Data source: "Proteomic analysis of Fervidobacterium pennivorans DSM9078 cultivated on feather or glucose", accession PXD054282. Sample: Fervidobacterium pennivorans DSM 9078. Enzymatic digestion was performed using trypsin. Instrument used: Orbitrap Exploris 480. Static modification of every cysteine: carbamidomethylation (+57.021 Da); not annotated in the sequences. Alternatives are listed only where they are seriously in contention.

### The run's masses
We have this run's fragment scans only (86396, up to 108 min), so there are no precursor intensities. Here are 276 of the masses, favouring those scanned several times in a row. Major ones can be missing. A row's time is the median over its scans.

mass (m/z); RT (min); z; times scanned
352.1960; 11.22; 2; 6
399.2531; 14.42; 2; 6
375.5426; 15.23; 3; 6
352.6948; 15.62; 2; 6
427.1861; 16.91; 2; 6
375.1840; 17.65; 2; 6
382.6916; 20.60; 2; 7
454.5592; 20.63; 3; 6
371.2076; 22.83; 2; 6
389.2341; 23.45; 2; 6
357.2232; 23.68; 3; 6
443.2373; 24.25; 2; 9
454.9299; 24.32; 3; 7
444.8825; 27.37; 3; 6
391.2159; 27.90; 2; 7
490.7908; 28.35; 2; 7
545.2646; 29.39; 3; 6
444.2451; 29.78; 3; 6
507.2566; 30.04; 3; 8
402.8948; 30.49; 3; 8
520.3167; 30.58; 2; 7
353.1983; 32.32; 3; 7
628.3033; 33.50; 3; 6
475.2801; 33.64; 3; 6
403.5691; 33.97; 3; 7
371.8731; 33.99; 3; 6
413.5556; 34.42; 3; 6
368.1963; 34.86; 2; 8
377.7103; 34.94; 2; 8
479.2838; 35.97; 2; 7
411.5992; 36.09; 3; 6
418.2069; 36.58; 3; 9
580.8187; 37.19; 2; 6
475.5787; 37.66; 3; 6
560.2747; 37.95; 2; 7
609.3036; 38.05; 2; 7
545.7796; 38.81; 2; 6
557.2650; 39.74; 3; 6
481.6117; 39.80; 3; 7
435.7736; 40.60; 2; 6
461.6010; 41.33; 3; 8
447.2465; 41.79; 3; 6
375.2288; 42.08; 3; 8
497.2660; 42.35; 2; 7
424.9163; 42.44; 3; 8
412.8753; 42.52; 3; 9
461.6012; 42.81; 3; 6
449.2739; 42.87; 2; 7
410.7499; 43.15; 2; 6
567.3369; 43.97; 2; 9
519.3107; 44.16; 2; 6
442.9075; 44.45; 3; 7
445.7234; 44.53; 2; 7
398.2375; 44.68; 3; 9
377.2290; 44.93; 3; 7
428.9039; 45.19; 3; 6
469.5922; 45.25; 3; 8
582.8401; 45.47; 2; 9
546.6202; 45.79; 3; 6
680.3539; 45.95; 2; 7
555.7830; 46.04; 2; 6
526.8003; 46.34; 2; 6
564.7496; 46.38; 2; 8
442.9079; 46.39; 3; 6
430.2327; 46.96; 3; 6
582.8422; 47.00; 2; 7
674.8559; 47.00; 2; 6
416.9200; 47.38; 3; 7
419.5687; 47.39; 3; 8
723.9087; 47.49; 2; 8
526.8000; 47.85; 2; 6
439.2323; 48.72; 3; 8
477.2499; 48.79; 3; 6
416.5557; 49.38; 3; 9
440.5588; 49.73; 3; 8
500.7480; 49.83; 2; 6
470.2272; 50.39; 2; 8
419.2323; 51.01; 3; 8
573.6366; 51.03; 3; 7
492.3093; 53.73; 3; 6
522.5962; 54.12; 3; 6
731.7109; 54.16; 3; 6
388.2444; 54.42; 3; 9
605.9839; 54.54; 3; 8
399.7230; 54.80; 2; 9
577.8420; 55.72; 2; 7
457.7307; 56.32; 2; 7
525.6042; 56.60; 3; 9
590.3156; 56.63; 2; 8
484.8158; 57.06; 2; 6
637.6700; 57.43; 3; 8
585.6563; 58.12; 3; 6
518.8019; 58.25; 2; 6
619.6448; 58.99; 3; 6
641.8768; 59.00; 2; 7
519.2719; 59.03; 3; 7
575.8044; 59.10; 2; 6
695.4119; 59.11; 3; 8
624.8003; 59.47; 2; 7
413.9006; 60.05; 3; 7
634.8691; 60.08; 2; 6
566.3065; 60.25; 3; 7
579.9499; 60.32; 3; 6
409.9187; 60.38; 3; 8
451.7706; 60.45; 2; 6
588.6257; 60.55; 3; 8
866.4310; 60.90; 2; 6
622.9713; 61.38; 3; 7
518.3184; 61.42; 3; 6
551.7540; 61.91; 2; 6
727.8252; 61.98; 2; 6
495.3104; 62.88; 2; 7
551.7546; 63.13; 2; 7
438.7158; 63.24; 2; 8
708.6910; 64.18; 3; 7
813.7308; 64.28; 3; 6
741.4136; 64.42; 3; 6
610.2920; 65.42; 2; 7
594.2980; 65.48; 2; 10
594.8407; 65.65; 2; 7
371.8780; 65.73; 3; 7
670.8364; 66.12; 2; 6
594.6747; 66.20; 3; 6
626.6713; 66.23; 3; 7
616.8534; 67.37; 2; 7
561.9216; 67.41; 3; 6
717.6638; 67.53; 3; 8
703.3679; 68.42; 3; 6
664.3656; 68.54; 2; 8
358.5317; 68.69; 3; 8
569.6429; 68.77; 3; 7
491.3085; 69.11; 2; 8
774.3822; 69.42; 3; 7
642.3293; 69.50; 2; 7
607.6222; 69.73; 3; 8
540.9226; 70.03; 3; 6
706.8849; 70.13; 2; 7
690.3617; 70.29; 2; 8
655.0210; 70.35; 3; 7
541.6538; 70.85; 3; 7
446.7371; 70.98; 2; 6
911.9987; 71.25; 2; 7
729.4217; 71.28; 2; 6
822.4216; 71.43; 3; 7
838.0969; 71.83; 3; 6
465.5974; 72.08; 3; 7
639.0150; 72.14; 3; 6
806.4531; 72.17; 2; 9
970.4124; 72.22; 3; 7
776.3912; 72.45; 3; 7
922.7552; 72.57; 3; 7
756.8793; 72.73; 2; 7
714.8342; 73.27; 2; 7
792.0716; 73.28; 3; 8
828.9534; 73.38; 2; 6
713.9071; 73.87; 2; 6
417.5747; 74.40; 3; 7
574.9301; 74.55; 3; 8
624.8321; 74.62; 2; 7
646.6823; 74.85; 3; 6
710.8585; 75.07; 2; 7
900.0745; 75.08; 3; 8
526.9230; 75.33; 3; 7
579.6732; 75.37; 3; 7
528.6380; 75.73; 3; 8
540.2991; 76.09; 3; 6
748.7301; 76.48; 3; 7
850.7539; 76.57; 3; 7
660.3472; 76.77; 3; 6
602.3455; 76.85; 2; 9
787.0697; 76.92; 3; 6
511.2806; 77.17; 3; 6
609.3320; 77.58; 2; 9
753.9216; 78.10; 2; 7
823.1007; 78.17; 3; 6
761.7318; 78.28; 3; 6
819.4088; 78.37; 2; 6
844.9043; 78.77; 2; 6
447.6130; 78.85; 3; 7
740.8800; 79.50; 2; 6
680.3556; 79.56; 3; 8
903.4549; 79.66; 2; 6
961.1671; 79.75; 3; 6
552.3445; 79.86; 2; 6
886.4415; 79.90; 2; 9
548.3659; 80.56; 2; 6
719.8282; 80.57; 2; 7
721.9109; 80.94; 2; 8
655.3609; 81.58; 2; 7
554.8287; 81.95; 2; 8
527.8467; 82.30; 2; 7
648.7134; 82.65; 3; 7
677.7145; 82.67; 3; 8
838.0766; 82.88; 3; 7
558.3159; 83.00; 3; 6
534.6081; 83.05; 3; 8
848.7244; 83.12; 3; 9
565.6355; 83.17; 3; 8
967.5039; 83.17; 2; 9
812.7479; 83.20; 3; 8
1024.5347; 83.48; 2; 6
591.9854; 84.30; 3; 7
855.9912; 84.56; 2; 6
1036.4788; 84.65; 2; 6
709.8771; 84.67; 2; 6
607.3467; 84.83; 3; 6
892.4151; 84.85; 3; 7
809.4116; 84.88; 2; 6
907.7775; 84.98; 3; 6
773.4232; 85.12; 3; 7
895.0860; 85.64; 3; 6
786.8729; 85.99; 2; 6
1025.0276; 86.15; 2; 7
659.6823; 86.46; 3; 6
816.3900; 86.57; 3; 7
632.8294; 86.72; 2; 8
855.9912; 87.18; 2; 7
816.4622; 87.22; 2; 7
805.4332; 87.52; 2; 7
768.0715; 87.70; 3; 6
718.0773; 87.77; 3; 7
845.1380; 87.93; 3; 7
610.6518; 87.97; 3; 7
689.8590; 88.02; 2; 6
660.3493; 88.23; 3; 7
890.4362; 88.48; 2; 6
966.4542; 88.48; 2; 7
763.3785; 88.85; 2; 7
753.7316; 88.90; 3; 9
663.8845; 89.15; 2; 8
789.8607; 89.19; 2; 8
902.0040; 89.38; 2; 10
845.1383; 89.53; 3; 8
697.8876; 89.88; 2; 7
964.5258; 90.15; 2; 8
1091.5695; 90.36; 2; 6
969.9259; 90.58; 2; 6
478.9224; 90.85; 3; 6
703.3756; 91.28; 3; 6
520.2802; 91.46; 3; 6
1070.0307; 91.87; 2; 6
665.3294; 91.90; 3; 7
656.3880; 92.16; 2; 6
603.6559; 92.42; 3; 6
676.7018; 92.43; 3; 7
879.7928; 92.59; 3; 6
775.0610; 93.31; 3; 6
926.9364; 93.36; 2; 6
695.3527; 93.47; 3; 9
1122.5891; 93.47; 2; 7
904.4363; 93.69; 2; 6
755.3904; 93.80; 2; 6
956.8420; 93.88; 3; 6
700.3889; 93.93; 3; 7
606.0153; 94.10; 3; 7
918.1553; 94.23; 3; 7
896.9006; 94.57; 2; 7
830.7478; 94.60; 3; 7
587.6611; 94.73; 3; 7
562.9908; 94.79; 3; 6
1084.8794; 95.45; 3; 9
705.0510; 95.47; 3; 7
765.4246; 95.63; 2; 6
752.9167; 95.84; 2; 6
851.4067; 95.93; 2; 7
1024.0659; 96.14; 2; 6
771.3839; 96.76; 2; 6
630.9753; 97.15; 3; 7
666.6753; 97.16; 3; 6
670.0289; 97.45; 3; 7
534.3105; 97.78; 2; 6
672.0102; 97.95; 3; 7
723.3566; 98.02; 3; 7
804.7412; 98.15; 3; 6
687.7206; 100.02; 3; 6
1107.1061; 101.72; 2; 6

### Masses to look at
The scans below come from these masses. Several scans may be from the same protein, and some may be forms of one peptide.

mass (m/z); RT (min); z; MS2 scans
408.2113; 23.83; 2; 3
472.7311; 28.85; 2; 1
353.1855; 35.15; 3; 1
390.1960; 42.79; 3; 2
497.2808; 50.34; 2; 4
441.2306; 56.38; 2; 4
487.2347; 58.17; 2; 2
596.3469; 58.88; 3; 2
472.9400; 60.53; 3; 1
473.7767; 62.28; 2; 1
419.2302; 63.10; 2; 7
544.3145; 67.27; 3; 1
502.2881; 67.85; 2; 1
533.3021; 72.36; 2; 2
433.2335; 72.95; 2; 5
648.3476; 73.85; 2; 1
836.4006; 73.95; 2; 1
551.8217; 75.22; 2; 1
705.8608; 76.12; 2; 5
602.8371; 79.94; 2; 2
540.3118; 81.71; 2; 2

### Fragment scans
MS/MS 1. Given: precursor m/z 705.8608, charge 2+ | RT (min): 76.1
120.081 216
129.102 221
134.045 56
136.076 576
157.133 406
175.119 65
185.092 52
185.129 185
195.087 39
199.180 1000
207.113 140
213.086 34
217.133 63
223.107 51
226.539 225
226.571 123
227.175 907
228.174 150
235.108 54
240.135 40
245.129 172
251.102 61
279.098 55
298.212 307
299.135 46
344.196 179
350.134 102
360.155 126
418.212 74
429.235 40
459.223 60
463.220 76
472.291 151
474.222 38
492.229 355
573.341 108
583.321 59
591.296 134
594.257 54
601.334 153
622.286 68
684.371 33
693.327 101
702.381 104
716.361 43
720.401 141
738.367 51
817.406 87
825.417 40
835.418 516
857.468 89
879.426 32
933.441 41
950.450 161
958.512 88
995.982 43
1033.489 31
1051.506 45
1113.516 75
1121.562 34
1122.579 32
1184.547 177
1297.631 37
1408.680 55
Best match: ILAYDPFVKETD, probability 0.99
Protein: Phosphoglycerate dehydrogenase-like oxidoreductase (Ferpe_0341, H9UAD9)
Marked peaks:
120.081	immonium F
134.045	y1
136.076	immonium Y
157.133	LA-CO internal
185.092	DP-CO internal
185.129	LA internal
199.180	a2
207.113	AY-CO internal
213.086	DP internal
217.133	PF-CO internal
227.175	b2
235.108	AY internal
245.129	PF internal
251.102	YD-CO internal
279.098	YD internal
298.212	b3
344.196	PFV internal
350.134	AYD internal
360.155	DPF internal
418.212	y7 2+
459.223	DPFV internal
463.220	LAYD internal
472.291	PFVK internal
474.222	y4-H2O
492.229	y4
591.296	y5
601.334	PFVKE internal
702.381	PFVKET internal
738.367	y6
817.406	y7-H2O
835.418	y7
950.450	y8
1113.516	y9
1184.547	y10
1297.631	y11

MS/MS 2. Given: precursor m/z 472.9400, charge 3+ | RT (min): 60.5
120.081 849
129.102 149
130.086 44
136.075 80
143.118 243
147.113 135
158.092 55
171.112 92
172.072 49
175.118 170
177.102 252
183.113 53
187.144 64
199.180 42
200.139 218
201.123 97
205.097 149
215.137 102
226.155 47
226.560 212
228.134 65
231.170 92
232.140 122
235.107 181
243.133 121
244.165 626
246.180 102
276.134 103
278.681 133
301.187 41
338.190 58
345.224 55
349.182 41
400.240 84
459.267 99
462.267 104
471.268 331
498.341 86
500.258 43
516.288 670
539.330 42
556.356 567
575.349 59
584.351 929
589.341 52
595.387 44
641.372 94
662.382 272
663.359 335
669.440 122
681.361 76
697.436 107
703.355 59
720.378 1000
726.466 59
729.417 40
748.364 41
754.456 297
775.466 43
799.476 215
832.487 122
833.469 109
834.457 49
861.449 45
Best match: GRTVGIIGFGNIGR, probability 0.99
Protein: Phosphoglycerate dehydrogenase-like oxidoreductase (Ferpe_0341, H9UAD9)
Marked peaks:
120.081	immonium F
143.118	GI-CO internal
158.092	b3 2+
171.112	GI internal
172.072	GN internal
175.118	y1
177.102	GF-CO internal
183.113	TV-H2O internal
200.139	NI-CO internal
201.123	TV internal
205.097	GF internal
228.134	NI internal
232.140	y2
345.224	y3
459.267	y4
471.268	b5
516.288	y5
556.356	a6
584.351	b6
663.359	y6
669.440	a7
697.436	b7
703.355	y7-NH3
720.378	y7
726.466	a8
754.456	b8
833.469	y8

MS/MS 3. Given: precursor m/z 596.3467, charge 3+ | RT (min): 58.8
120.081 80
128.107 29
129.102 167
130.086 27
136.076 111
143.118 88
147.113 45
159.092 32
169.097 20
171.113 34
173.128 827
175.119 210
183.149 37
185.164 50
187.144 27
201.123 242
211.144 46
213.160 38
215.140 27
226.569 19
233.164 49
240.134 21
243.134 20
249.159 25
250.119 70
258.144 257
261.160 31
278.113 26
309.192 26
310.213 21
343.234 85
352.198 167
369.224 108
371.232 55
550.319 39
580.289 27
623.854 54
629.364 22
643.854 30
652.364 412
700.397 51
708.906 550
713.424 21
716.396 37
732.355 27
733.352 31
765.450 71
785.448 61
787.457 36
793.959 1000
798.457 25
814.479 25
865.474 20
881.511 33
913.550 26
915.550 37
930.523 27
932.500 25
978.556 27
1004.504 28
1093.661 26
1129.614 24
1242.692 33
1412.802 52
Best match: TVGIIGFGNIGREVAKR, probability 0.90
Protein: Phosphoglycerate dehydrogenase-like oxidoreductase (Ferpe_0341, H9UAD9)
Marked peaks:
120.081	immonium F
143.118	GI-CO internal
171.113	GI internal
173.128	a2
175.119	y1
201.123	b2
240.134	b3-H2O
258.144	b3
343.234	a4
371.232	b4
550.319	y10 2+
623.854	y11 2+
643.854	y12-NH3 2+
652.364	y12 2+
700.397	y13-NH3 2+
708.906	y13 2+
765.450	y14 2+
785.448	y15-NH3 2+
793.959	y15 2+
798.457	y7-NH3

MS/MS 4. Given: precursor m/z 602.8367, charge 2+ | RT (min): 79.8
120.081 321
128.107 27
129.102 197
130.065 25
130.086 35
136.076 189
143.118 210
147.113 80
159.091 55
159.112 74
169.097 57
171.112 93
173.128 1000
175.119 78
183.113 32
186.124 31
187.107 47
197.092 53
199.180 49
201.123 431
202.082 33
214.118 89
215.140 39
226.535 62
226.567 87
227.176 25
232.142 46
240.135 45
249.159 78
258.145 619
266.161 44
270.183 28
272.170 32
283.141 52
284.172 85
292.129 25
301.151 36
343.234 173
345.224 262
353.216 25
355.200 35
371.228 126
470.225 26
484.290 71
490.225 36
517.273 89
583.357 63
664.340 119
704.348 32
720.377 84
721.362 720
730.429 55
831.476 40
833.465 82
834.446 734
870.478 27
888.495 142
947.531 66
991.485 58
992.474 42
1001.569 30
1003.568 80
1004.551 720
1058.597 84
Against scan 2, the neutral mass is about 212.14 Da lighter. Recurring here: scan 2's y1, y2 and y3.
Best match: TVGIIGFGN(+0.98)IGR, probability 0.98
Protein: Phosphoglycerate dehydrogenase-like oxidoreductase (Ferpe_0341, H9UAD9)
Marked peaks:
120.081	immonium F
143.118	GI-CO internal
171.112	GI internal
173.128	a2
175.119	y1
183.113	b2-H2O
199.180	II-CO internal
201.123	b2
227.176	II internal
232.142	y2
240.135	b3-H2O
258.145	b3
270.183	VGI internal
343.234	a4
345.224	y3
353.216	b4-H2O
371.228	b4
517.273	y5
664.340	y6
721.362	y7
834.446	y8
947.531	y9
1004.551	y10

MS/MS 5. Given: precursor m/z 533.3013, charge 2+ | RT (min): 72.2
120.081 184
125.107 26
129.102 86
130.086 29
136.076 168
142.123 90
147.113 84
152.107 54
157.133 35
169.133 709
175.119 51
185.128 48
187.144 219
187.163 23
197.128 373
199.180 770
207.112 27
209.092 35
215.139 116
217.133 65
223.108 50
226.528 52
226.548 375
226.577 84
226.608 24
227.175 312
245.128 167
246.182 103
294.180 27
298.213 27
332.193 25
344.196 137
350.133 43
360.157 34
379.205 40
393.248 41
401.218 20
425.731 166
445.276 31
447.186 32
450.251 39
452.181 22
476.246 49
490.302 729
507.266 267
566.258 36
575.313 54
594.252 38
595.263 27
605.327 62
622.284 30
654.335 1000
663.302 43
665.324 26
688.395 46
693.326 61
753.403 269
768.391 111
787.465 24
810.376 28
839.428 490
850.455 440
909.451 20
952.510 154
Compared with scan 1, this peptide measures about 345.12 Da lighter. The peaks in common include scan 1's b2 and b3. Shifted by that mass: that scan's y4 to 147.113 (y1 here), y5 to 246.182 (y2 here), y6 to 393.248 (y3 here), y7 to 490.302 (y4 here), y8 to 605.327 (y5 here).
Best match: ILAYDPFVK, probability 0.99
Protein: Phosphoglycerate dehydrogenase-like oxidoreductase (Ferpe_0341, H9UAD9)
Marked peaks:
120.081	immonium F
129.102	y1-H2O
130.086	y1-NH3
136.076	immonium Y
147.113	y1
199.180	a2
227.175	b2
246.182	y2
298.213	b3
344.196	PFV internal
350.133	AYD internal
360.157	DPF internal
393.248	y3
447.186	AYDP internal
490.302	y4
605.327	y5
768.391	y6
839.428	y7
952.510	y8
Looks chimeric with: HIDPEAFVIVTEAR (3+), giving y1 175.119, y4 476.246, y5 575.313, y6 688.395, y7 787.465, b7 810.376, b8 909.451

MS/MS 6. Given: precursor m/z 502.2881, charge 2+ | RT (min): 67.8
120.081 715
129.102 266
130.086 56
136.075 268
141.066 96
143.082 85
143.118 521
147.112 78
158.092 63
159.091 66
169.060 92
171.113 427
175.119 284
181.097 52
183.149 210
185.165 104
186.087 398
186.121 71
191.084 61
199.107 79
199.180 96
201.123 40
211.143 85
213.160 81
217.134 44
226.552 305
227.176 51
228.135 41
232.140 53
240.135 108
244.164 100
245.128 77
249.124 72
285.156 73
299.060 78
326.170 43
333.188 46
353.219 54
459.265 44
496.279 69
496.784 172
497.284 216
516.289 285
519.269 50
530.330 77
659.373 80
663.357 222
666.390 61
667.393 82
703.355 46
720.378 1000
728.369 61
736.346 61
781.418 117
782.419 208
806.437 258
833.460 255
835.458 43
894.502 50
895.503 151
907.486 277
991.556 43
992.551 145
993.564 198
Against scan 2, the neutral mass is about 413.24 Da lighter. Recurring here: that scan's y1, y2, y4, y5, y6, y7 and y8. Moved by the same mass: scan 2's b6 to 171.113 (b2 here).
Best match: GIIGFGNIGR, probability 0.99
Protein: Phosphoglycerate dehydrogenase-like oxidoreductase (Ferpe_0341, H9UAD9)
Marked peaks:
120.081	immonium F
143.118	a2
158.092	y1-NH3
171.113	b2
175.119	y1
199.180	II-CO internal
227.176	II internal
228.135	NI internal
232.140	y2
285.156	GNI internal
459.265	y4
516.289	y5
663.357	y6
703.355	y7-NH3
720.378	y7
833.460	y8

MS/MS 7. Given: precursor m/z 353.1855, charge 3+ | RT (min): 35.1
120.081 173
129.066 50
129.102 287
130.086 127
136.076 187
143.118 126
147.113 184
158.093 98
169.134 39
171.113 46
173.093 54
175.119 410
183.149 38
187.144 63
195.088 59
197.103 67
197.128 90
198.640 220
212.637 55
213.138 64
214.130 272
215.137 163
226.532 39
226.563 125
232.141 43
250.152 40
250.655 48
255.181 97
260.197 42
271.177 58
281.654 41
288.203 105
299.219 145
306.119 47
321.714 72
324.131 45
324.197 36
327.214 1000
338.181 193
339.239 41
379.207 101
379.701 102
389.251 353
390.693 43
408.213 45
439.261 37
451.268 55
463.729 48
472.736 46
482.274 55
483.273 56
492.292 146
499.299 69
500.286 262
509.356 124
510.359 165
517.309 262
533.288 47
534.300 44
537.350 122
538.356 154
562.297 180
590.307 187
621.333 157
Best match: LEGHELFGR, probability 0.99
Protein: Phosphoglycerate dehydrogenase-like oxidoreductase (Ferpe_0341, H9UAD9)
Marked peaks:
120.081	immonium F
158.093	y1-NH3
175.119	y1
214.130	y2-H2O
215.137	a2
232.141	y2
379.207	y3
379.701	y6 2+
408.213	y7 2+
463.729	y8-H2O 2+
472.736	y8 2+
492.292	y4
621.333	y5

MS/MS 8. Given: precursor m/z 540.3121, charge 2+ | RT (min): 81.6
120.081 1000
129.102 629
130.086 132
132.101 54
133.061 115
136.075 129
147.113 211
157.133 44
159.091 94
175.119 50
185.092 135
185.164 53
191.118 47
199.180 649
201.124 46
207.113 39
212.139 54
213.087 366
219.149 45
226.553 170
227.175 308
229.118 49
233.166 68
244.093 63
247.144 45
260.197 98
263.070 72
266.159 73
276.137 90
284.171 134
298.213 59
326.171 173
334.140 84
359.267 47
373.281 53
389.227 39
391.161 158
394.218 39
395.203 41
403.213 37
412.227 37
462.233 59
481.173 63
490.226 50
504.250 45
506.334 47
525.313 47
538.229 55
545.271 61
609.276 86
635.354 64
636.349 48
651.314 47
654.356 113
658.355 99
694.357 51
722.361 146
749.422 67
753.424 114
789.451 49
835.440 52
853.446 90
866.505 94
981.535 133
Best match: LLAFDM(+15.99)KIL, probability 0.70
Protein: Phosphoglycerate dehydrogenase-like oxidoreductase (Ferpe_0341, H9UAD9), if the peptide is right
Marked peaks:
120.081	immonium F
132.101	y1
199.180	a2
227.175	b2
298.213	b3
334.140	AFD internal
373.281	y3
391.161	DM(+15.99)K internal
481.173	AFDM(+15.99) internal
504.250	DM(+15.99)KI internal
789.451	y7-CH4SO
835.440	b7
853.446	y7

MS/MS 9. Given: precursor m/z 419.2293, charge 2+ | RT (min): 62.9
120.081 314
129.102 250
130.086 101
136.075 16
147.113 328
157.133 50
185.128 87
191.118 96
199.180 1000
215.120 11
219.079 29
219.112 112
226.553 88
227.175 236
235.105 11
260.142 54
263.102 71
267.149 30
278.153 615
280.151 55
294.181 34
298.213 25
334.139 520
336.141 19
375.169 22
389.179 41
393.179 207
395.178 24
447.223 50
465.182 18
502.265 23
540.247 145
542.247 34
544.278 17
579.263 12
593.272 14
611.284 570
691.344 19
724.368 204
Best match: LLAFDMK, probability 0.99
Protein: Phosphoglycerate dehydrogenase-like oxidoreductase (Ferpe_0341, H9UAD9)
Marked peaks:
120.081	immonium F
129.102	y1-H2O
130.086	y1-NH3
147.113	y1
157.133	LA-CO internal
185.128	LA internal
191.118	AF-CO internal
199.180	a2
219.112	AF internal
227.175	b2
235.105	FD-CO internal
260.142	y2-H2O
263.102	FD internal
278.153	y2
298.213	b3
334.139	AFD internal
375.169	y3-H2O
393.179	y3
447.223	LAFD internal
465.182	AFDM internal
540.247	y4
593.272	y5-H2O
611.284	y5
691.344	b6
724.368	y6

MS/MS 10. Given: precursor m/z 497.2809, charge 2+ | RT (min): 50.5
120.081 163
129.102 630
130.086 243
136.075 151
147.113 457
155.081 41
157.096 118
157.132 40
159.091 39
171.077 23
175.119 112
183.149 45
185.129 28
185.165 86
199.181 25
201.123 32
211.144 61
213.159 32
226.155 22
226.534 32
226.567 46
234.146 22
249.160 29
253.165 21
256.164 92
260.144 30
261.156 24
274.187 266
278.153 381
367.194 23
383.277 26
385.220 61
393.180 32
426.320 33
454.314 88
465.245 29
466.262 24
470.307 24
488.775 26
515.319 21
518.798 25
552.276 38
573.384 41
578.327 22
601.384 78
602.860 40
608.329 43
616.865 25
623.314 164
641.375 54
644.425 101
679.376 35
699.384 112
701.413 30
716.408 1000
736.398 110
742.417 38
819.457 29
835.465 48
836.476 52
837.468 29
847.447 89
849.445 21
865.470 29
Relative to scan 9, the neutral mass is about 156.10 Da heavier. Shared peaks include that scan's y1, y2 and y3. Moved by the same mass: that scan's b2 to 383.277 (b3 here), b3 to 454.314 (b4 here), b6 to 847.447 (b7 here).
Best match: RLLAFDMK, probability 0.99
Protein: Phosphoglycerate dehydrogenase-like oxidoreductase (Ferpe_0341, H9UAD9)
Marked peaks:
120.081	immonium F
129.102	y1-H2O
130.086	y1-NH3
147.113	y1
157.132	LA-CO internal
185.129	LA internal
253.165	b2-NH3
260.144	y2-H2O
278.153	y2
383.277	b3
393.180	y3
426.320	a4
454.314	b4
573.384	a5
601.384	b5
699.384	b6-NH3
716.408	b6
819.457	a7
847.447	b7
Looks chimeric with: GVVIAYDVR (2+), giving b2 157.096, y1 175.119, b3 256.164, y2 274.187, y4 552.276, y5 623.314, y6 736.398, y7 835.465

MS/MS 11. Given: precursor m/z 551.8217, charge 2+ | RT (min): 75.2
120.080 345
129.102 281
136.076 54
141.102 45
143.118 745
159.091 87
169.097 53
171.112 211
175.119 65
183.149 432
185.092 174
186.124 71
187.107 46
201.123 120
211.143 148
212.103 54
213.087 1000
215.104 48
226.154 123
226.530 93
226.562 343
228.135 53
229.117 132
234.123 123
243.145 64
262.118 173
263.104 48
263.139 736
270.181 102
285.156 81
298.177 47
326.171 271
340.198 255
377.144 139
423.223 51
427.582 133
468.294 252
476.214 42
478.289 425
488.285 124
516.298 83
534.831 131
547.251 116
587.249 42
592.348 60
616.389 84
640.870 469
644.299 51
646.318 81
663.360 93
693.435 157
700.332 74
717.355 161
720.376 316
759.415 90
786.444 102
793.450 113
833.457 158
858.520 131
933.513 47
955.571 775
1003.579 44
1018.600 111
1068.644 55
Relative to scan 6, the neutral mass is about 99.07 Da heavier. The peaks in common include that scan's y1, y5, y6, y7 and y8. Shifted by that mass: that scan's b2 to 270.181 (b3 here).
Best match: VGIIGFGNIGR, probability 0.85
Protein: Phosphoglycerate dehydrogenase-like oxidoreductase (Ferpe_0341, H9UAD9)
Marked peaks:
120.080	immonium F
129.102	a2
175.119	y1
270.181	b3
516.298	y5
646.318	y6-NH3
663.360	y6
720.376	y7
833.457	y8
1003.579	y10

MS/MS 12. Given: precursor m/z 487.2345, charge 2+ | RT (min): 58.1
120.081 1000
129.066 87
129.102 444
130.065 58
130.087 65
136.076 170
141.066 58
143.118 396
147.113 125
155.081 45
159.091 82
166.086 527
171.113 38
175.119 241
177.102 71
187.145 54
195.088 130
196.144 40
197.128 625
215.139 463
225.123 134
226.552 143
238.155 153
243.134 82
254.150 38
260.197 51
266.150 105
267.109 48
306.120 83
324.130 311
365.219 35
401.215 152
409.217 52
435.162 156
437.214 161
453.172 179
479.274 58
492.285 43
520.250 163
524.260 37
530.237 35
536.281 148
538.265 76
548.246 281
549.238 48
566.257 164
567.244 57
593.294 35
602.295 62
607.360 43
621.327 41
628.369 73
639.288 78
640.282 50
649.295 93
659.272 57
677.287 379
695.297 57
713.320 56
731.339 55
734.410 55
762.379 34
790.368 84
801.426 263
Best match: ELEGHELF, probability 0.99
Protein: Phosphoglycerate dehydrogenase-like oxidoreductase (Ferpe_0341, H9UAD9)
Marked peaks:
120.081	immonium F
166.086	y1
215.139	a2
225.123	b2-H2O
243.134	b2
306.120	EGH-H2O internal
324.130	EGH internal
437.214	LEGH internal
453.172	EGHE internal
538.265	a5
548.246	b5-H2O
566.257	b5
602.295	y5
677.287	b6-H2O
695.297	b6
713.320	y6-H2O
731.339	y6
790.368	b7-H2O

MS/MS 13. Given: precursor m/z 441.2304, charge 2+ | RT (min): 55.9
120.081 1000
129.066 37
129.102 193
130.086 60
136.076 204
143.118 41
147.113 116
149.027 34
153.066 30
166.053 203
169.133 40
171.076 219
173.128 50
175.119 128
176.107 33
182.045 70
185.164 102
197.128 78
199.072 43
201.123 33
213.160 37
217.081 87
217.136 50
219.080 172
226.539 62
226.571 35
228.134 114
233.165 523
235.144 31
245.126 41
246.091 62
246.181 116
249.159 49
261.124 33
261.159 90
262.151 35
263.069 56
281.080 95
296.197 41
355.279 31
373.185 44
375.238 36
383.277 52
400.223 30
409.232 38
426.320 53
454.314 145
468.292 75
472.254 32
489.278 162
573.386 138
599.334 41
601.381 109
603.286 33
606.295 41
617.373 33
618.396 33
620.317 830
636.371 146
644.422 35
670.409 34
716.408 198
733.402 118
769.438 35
Relative to scan 10, the neutral mass is about 112.10 Da lighter. The peaks in common include scan 10's b3, b4, b5 and b6. Shifted by that mass: that scan's y2 to 166.053 (y1 here), y3 to 281.080 (y2 here).
Best match: RLLAFDM(+15.99), probability 0.95
Protein: Phosphoglycerate dehydrogenase-like oxidoreductase (Ferpe_0341, H9UAD9)
Marked peaks:
120.081	immonium F
166.053	y1
217.081	y2-CH4SO
263.069	y2-H2O
281.080	y2
355.279	a3
383.277	b3
409.232	precursor-CH4SO 2+
426.320	a4
454.314	b4
573.386	a5
601.381	b5
716.408	b6

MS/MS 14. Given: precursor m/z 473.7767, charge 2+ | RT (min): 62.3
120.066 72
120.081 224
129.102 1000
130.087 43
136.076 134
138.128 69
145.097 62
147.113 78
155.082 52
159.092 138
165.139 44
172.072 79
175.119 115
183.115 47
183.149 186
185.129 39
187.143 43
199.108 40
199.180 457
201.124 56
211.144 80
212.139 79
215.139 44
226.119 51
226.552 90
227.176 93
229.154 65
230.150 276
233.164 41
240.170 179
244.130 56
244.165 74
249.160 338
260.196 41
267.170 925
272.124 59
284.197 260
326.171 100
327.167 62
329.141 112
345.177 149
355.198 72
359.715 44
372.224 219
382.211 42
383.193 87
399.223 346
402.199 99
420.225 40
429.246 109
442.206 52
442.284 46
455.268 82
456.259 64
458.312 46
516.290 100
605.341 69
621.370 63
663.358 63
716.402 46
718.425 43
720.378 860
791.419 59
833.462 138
Against scan 6, this peptide measures about 57.02 Da lighter. The peaks in common include scan 6's y1, y5, y6, y7 and y8.
Best match: IIGFGNIGR, probability 0.99
Protein: Phosphoglycerate dehydrogenase-like oxidoreductase (Ferpe_0341, H9UAD9)
Marked peaks:
120.081	immonium F
175.119	y1
199.180	a2
227.176	b2
284.197	b3
516.290	y5
663.358	y6
720.378	y7
833.462	y8

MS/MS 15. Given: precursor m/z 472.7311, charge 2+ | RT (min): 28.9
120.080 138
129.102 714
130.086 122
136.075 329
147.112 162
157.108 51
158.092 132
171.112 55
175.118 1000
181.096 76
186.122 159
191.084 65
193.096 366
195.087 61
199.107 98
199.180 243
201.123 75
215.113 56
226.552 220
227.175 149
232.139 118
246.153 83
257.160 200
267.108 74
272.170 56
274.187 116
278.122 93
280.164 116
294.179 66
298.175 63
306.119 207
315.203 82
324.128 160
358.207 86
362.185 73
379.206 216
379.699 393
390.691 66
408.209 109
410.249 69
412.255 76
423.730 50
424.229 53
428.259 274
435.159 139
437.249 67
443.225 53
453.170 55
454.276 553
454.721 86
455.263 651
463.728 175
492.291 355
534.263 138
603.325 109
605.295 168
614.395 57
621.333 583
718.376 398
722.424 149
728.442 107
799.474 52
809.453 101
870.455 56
Against scan 7, this peptide measures about 113.09 Da lighter. Recurring here: that scan's y1, y2, y3, y4, y5, y6 2+ and y7 2+.
Best match: EGHELFGR, probability 0.99
Protein: Phosphoglycerate dehydrogenase-like oxidoreductase (Ferpe_0341, H9UAD9)
Marked peaks:
120.080	immonium F
157.108	y1-H2O
158.092	y1-NH3
175.118	y1
215.113	y2-NH3
232.139	y2
306.119	b3-H2O
324.128	b3
362.185	y3-NH3
379.206	y3
379.699	y6 2+
408.209	y7 2+
435.159	b4-H2O
453.170	b4
463.728	precursor-H2O 2+
492.291	y4
603.325	y5-H2O
621.333	y5

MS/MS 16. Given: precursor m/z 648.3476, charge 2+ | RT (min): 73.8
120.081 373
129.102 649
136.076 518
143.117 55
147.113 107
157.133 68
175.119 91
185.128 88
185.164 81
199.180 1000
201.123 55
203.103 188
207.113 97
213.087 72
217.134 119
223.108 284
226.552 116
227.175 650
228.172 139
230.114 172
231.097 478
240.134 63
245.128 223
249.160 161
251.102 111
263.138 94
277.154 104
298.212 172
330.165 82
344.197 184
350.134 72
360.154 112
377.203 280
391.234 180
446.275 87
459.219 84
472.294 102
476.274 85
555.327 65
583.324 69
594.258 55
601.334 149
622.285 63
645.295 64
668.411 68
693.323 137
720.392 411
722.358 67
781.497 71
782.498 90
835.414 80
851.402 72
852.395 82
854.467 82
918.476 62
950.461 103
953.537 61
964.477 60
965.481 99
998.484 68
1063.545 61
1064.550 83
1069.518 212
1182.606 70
Compared with scan 1, the neutral mass is about 115.03 Da lighter. The peaks in common include scan 1's b2 and b3. Moved by the same mass: that scan's y4 to 377.203 (y3 here), y5 to 476.274 (y4 here), y7 to 720.392 (y6 here), y8 to 835.414 (y7 here), y9 to 998.484 (y8 here).
Best match: ILAYDPFVKET, probability 0.99
Protein: Phosphoglycerate dehydrogenase-like oxidoreductase (Ferpe_0341, H9UAD9)
Marked peaks:
120.081	immonium F
136.076	immonium Y
157.133	LA-CO internal
185.128	LA internal
199.180	a2
213.087	DP internal
217.134	PF-CO internal
227.175	b2
228.172	VK internal
231.097	y2-H2O
245.128	PF internal
298.212	b3
344.197	PFV internal
350.134	AYD internal
360.154	DPF internal
377.203	y3
472.294	PFVK internal
476.274	y4
601.334	PFVKE internal
720.392	y6
835.414	y7
998.484	y8
1069.518	y9
1182.606	y10

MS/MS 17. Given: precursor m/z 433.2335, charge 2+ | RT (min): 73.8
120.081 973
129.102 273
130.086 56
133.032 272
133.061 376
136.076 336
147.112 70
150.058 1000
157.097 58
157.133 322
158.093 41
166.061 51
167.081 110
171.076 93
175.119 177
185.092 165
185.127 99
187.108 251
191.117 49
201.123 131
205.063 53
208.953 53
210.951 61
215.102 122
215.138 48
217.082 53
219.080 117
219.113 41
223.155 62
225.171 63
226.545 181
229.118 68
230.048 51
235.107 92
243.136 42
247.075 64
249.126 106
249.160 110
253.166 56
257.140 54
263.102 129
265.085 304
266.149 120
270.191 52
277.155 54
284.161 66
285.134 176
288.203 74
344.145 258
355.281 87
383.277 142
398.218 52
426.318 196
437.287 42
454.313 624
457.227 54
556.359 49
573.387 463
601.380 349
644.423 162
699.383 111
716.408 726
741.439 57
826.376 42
Relative to scan 13, this peptide measures about 15.99 Da lighter. Shared peaks include that scan's b3, b4, b5 and b6. Moved by the same mass: that scan's y1 to 150.058, y2 to 265.085.
Best match: RLLAFDM, probability 0.95
Protein: Phosphoglycerate dehydrogenase-like oxidoreductase (Ferpe_0341, H9UAD9)
Marked peaks:
120.081	immonium F
150.058	y1
157.133	LA-CO internal
185.127	LA internal
191.117	AF-CO internal
219.113	AF internal
235.107	FD-CO internal
247.075	y2-H2O
253.166	b2-NH3
263.102	FD internal
265.085	y2
270.191	b2
355.281	a3
383.277	b3
426.318	a4
437.287	b4-NH3
454.313	b4
573.387	a5
601.380	b5
699.383	b6-NH3
716.408	b6

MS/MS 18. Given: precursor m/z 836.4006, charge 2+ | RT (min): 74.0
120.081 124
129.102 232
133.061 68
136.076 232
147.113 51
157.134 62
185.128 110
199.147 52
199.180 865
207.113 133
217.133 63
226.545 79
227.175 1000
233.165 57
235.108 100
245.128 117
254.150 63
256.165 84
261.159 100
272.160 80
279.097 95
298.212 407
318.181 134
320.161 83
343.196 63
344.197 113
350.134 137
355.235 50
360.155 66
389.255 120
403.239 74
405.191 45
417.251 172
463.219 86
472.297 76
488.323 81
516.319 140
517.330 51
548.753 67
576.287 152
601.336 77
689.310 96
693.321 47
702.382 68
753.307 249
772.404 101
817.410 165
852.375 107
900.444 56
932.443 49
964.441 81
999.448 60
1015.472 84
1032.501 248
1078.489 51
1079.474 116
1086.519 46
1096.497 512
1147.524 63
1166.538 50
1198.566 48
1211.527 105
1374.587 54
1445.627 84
Compared with scan 1, this peptide measures about 261.08 Da heavier. Recurring here: that scan's b2 and b3. Shifted by that mass, divided by the ion's charge: scan 1's y4 to 753.307 (y6 here), y5 to 852.375 (y7 here), y6 to 999.448 (y8 here), y7 to 1096.497 (y9 here), y7 2+ to 548.753 (y9 2+ here).
Best match: ILAYDPFVKETDM(+15.99)N, probability 0.99
Protein: Phosphoglycerate dehydrogenase-like oxidoreductase (Ferpe_0341, H9UAD9)
Marked peaks:
120.081	immonium F
133.061	y1
136.076	immonium Y
157.134	LA-CO internal
185.128	LA internal
199.180	a2
207.113	AY-CO internal
217.133	PF-CO internal
227.175	b2
235.108	AY internal
245.128	PF internal
279.097	YD internal
298.212	b3
344.197	PFV internal
350.134	AYD internal
360.155	DPF internal
463.219	LAYD internal
548.753	y9 2+
601.336	PFVKE internal
689.310	y6-CH4SO
702.382	PFVKET internal
753.307	y6
852.375	y7
999.448	y8
1032.501	y9-CH4SO
1078.489	y9-H2O
1079.474	y9-NH3
1096.497	y9
1147.524	y10-CH4SO
1211.527	y10
1374.587	y11
1445.627	y12

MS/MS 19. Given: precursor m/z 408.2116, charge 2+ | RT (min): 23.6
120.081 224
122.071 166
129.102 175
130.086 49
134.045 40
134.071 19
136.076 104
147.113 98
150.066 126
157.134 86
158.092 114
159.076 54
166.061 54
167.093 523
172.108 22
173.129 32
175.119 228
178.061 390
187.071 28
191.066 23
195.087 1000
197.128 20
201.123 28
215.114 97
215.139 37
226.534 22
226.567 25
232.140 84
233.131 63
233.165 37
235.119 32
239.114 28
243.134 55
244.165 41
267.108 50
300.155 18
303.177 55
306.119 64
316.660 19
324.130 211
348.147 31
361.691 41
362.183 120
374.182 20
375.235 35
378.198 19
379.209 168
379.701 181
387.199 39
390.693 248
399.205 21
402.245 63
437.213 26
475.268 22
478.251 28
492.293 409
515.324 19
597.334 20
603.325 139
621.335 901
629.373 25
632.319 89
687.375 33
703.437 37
Relative to scan 15, the neutral mass is about 129.04 Da lighter. Shared peaks include scan 15's y1, y2, y3, y4, y5 and y6 2+. Shifted by that mass: that scan's b3 to 195.087 (b2 here), b4 to 324.130 (b3 here).
Best match: GHELFGR, probability 0.99
Protein: Phosphoglycerate dehydrogenase-like oxidoreductase (Ferpe_0341, H9UAD9)
Marked peaks:
120.081	immonium F
158.092	y1-NH3
167.093	a2
175.119	y1
195.087	b2
215.114	y2-NH3
215.139	EL-CO internal
232.140	y2
239.114	HE-CO internal
243.134	EL internal
267.108	HE internal
306.119	b3-H2O
324.130	b3
362.183	y3-NH3
379.209	y3
379.701	y6 2+
399.205	precursor-H2O 2+
437.213	b4
475.268	y4-NH3
492.293	y4
603.325	y5-H2O
621.335	y5

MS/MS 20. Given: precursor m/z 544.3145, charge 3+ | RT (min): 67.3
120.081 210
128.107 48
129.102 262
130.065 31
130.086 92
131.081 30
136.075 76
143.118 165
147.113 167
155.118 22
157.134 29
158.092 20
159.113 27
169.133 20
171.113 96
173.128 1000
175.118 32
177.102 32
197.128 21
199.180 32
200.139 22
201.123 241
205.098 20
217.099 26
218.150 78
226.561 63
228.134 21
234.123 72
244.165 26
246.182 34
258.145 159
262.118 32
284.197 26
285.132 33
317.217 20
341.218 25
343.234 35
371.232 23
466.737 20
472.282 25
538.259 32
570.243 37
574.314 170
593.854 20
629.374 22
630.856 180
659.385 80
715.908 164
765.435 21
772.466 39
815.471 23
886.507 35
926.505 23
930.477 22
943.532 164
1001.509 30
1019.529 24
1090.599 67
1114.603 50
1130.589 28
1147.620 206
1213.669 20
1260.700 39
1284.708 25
Relative to scan 3, the neutral mass is about 156.10 Da lighter. Shared peaks include scan 3's b2, b3 and b4. Shifted by that mass, divided by the ion's charge: that scan's y12 2+ to 574.314 (y11 2+ here), y13 2+ to 630.856 (y12 2+ here), y15 2+ to 715.908 (y14 2+ here).
Best match: TVGIIGFGNIGREVAK, probability 0.99
Protein: Phosphoglycerate dehydrogenase-like oxidoreductase (Ferpe_0341, H9UAD9)
Marked peaks:
120.081	immonium F
129.102	y1-H2O
130.086	y1-NH3
143.118	GI-CO internal
147.113	y1
159.113	y3 2+
171.113	GI internal
173.128	a2
177.102	GF-CO internal
200.139	y2-H2O
201.123	b2
205.098	GF internal
218.150	y2
228.134	NI internal
258.145	b3
262.118	GFG internal
284.197	GII internal
317.217	y3
341.218	GIIG internal
343.234	a4
371.232	b4
574.314	y11 2+
630.856	y12 2+
659.385	y6
715.908	y14 2+
772.466	y7
886.507	y8
926.505	y9-NH3
943.532	y9
1090.599	y10
1130.589	y11-NH3
1147.620	y11
1260.700	y12

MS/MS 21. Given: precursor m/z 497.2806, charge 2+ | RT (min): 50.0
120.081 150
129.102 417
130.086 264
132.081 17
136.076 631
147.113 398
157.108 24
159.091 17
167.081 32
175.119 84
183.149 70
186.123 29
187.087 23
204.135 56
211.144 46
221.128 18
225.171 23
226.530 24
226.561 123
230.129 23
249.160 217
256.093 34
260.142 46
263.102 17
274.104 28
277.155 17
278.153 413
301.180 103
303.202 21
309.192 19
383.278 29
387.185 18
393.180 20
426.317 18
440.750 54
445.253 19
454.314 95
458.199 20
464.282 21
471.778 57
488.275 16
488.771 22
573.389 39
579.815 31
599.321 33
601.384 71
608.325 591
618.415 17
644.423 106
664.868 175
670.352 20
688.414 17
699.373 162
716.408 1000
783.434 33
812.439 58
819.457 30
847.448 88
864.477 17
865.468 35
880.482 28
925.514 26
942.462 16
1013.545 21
Same precursor as scan 10 and at about the same time. Recurring here: scan 10's b3, b4, b5, b6, b7, y1, y2 and y3.
Best match: RLLAFDMK, probability 0.99
Protein: Phosphoglycerate dehydrogenase-like oxidoreductase (Ferpe_0341, H9UAD9)
Marked peaks:
120.081	immonium F
129.102	y1-H2O
130.086	y1-NH3
147.113	y1
260.142	y2-H2O
263.102	FD internal
278.153	y2
383.278	b3
393.180	y3
426.317	a4
454.314	b4
488.275	precursor-H2O 2+
488.771	precursor-NH3 2+
573.389	a5
601.384	b5
688.414	a6
716.408	b6
819.457	a7
847.448	b7

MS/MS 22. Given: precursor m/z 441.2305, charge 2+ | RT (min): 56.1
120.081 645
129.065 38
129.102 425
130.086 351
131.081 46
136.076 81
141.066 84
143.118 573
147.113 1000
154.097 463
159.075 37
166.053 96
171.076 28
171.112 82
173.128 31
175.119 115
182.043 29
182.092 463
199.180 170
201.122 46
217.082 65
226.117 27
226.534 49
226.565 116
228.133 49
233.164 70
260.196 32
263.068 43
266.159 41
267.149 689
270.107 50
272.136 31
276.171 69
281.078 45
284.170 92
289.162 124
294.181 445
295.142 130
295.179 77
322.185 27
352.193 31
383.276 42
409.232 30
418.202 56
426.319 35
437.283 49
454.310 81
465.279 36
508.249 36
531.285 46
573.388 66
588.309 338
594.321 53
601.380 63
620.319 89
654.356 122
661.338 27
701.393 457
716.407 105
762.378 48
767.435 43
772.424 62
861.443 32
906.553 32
Same precursor as scan 13 and at about the same time. The peaks in common include that scan's b3, b4, b5, b6, y1 and y2.
Best match: RLLAFDM(+15.99), probability 0.50
Protein: Phosphoglycerate dehydrogenase-like oxidoreductase (Ferpe_0341, H9UAD9), if the peptide is right
Marked peaks:
120.081	immonium F
166.053	y1
217.082	y2-CH4SO
263.068	y2-H2O
281.078	y2
383.276	b3
409.232	precursor-CH4SO 2+
426.319	a4
437.283	b4-NH3
454.310	b4
573.388	a5
601.380	b5
716.407	b6

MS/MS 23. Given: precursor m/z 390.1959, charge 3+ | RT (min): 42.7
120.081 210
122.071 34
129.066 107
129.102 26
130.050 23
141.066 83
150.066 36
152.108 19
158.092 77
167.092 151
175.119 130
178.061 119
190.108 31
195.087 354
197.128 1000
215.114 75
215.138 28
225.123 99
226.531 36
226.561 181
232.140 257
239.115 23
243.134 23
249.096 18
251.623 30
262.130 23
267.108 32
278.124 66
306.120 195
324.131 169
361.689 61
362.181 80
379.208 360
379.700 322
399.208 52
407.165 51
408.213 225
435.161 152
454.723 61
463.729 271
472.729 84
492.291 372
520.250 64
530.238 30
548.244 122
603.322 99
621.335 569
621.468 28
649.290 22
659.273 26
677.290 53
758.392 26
Against scan 7, the neutral mass is about 111.03 Da heavier. Shared peaks include that scan's y1, y2, y3, y4, y5, y6 2+ and y7 2+.
Best match: ELE(-18.01)GHELFGR, probability 0.85
Protein: Phosphoglycerate dehydrogenase-like oxidoreductase (Ferpe_0341, H9UAD9)
Marked peaks:
120.081	immonium F
158.092	y1-NH3
167.092	GH-CO internal
175.119	y1
190.108	y3 2+
195.087	GH internal
215.114	y2-NH3
215.138	a2
225.123	b2-H2O
232.140	y2
239.115	HE-CO internal
243.134	b2
249.096	HE-H2O internal
267.108	HE internal
306.120	E(-18.01)GH internal
324.131	GHE internal
362.181	y3-NH3
379.208	y3
379.700	y6 2+
399.208	y7-H2O 2+
408.213	y7 2+
435.161	E(-18.01)GHE internal
454.723	y8-H2O 2+
463.729	y8 2+
492.291	y4
520.250	a5
530.238	b5-H2O
548.244	b5
603.322	y5-H2O
621.335	y5
649.290	a6
659.273	b6-H2O
677.290	b6
758.392	y6

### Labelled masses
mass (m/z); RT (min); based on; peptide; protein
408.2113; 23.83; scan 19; GHELFGR; Phosphoglycerate dehydrogenase-like oxidoreductase (H9UAD9)
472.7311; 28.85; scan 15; EGHELFGR; Phosphoglycerate dehydrogenase-like oxidoreductase (H9UAD9)
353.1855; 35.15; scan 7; LEGHELFGR; Phosphoglycerate dehydrogenase-like oxidoreductase (H9UAD9)
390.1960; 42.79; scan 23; ELE(-18.01)GHELFGR; Phosphoglycerate dehydrogenase-like oxidoreductase (H9UAD9)
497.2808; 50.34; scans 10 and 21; RLLAFDMK; Phosphoglycerate dehydrogenase-like oxidoreductase (H9UAD9)
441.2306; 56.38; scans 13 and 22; RLLAFDM(+15.99); Phosphoglycerate dehydrogenase-like oxidoreductase (H9UAD9)
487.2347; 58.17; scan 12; ELEGHELF; Phosphoglycerate dehydrogenase-like oxidoreductase (H9UAD9)
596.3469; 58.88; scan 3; TVGIIGFGNIGREVAKR; Phosphoglycerate dehydrogenase-like oxidoreductase (H9UAD9)
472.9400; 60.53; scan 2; GRTVGIIGFGNIGR; Phosphoglycerate dehydrogenase-like oxidoreductase (H9UAD9)
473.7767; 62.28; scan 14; IIGFGNIGR; Phosphoglycerate dehydrogenase-like oxidoreductase (H9UAD9)
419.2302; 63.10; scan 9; LLAFDMK; Phosphoglycerate dehydrogenase-like oxidoreductase (H9UAD9)
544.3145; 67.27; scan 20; TVGIIGFGNIGREVAK; Phosphoglycerate dehydrogenase-like oxidoreductase (H9UAD9)
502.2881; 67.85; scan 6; GIIGFGNIGR; Phosphoglycerate dehydrogenase-like oxidoreductase (H9UAD9)
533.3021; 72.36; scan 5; ILAYDPFVK; Phosphoglycerate dehydrogenase-like oxidoreductase (H9UAD9)
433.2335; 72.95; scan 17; RLLAFDM; Phosphoglycerate dehydrogenase-like oxidoreductase (H9UAD9)
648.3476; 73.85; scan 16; ILAYDPFVKET; Phosphoglycerate dehydrogenase-like oxidoreductase (H9UAD9)
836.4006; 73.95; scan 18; ILAYDPFVKETDM(+15.99)N; Phosphoglycerate dehydrogenase-like oxidoreductase (H9UAD9)
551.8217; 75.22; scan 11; VGIIGFGNIGR; Phosphoglycerate dehydrogenase-like oxidoreductase (H9UAD9)
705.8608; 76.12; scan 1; ILAYDPFVKETD; Phosphoglycerate dehydrogenase-like oxidoreductase (H9UAD9)
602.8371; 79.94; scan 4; TVGIIGFGN(+0.98)IGR; Phosphoglycerate dehydrogenase-like oxidoreductase (H9UAD9)
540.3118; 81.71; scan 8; LLAFDM(+15.99)KIL (uncertain); Phosphoglycerate dehydrogenase-like oxidoreductase (H9UAD9), if the peptide is right

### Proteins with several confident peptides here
- Scans 1, 2, 3, 4, 5, 6, 7, 9, 10, 11, 12, 13, 14, 15, 16, 17, 18, 19, 20, 21 and 23: 19 peptides of Phosphoglycerate dehydrogenase-like oxidoreductase (Ferpe_0341, H9UAD9). These scans cover residues 131-178 of its 302 residues. Scans 8 and 22 may belong here too.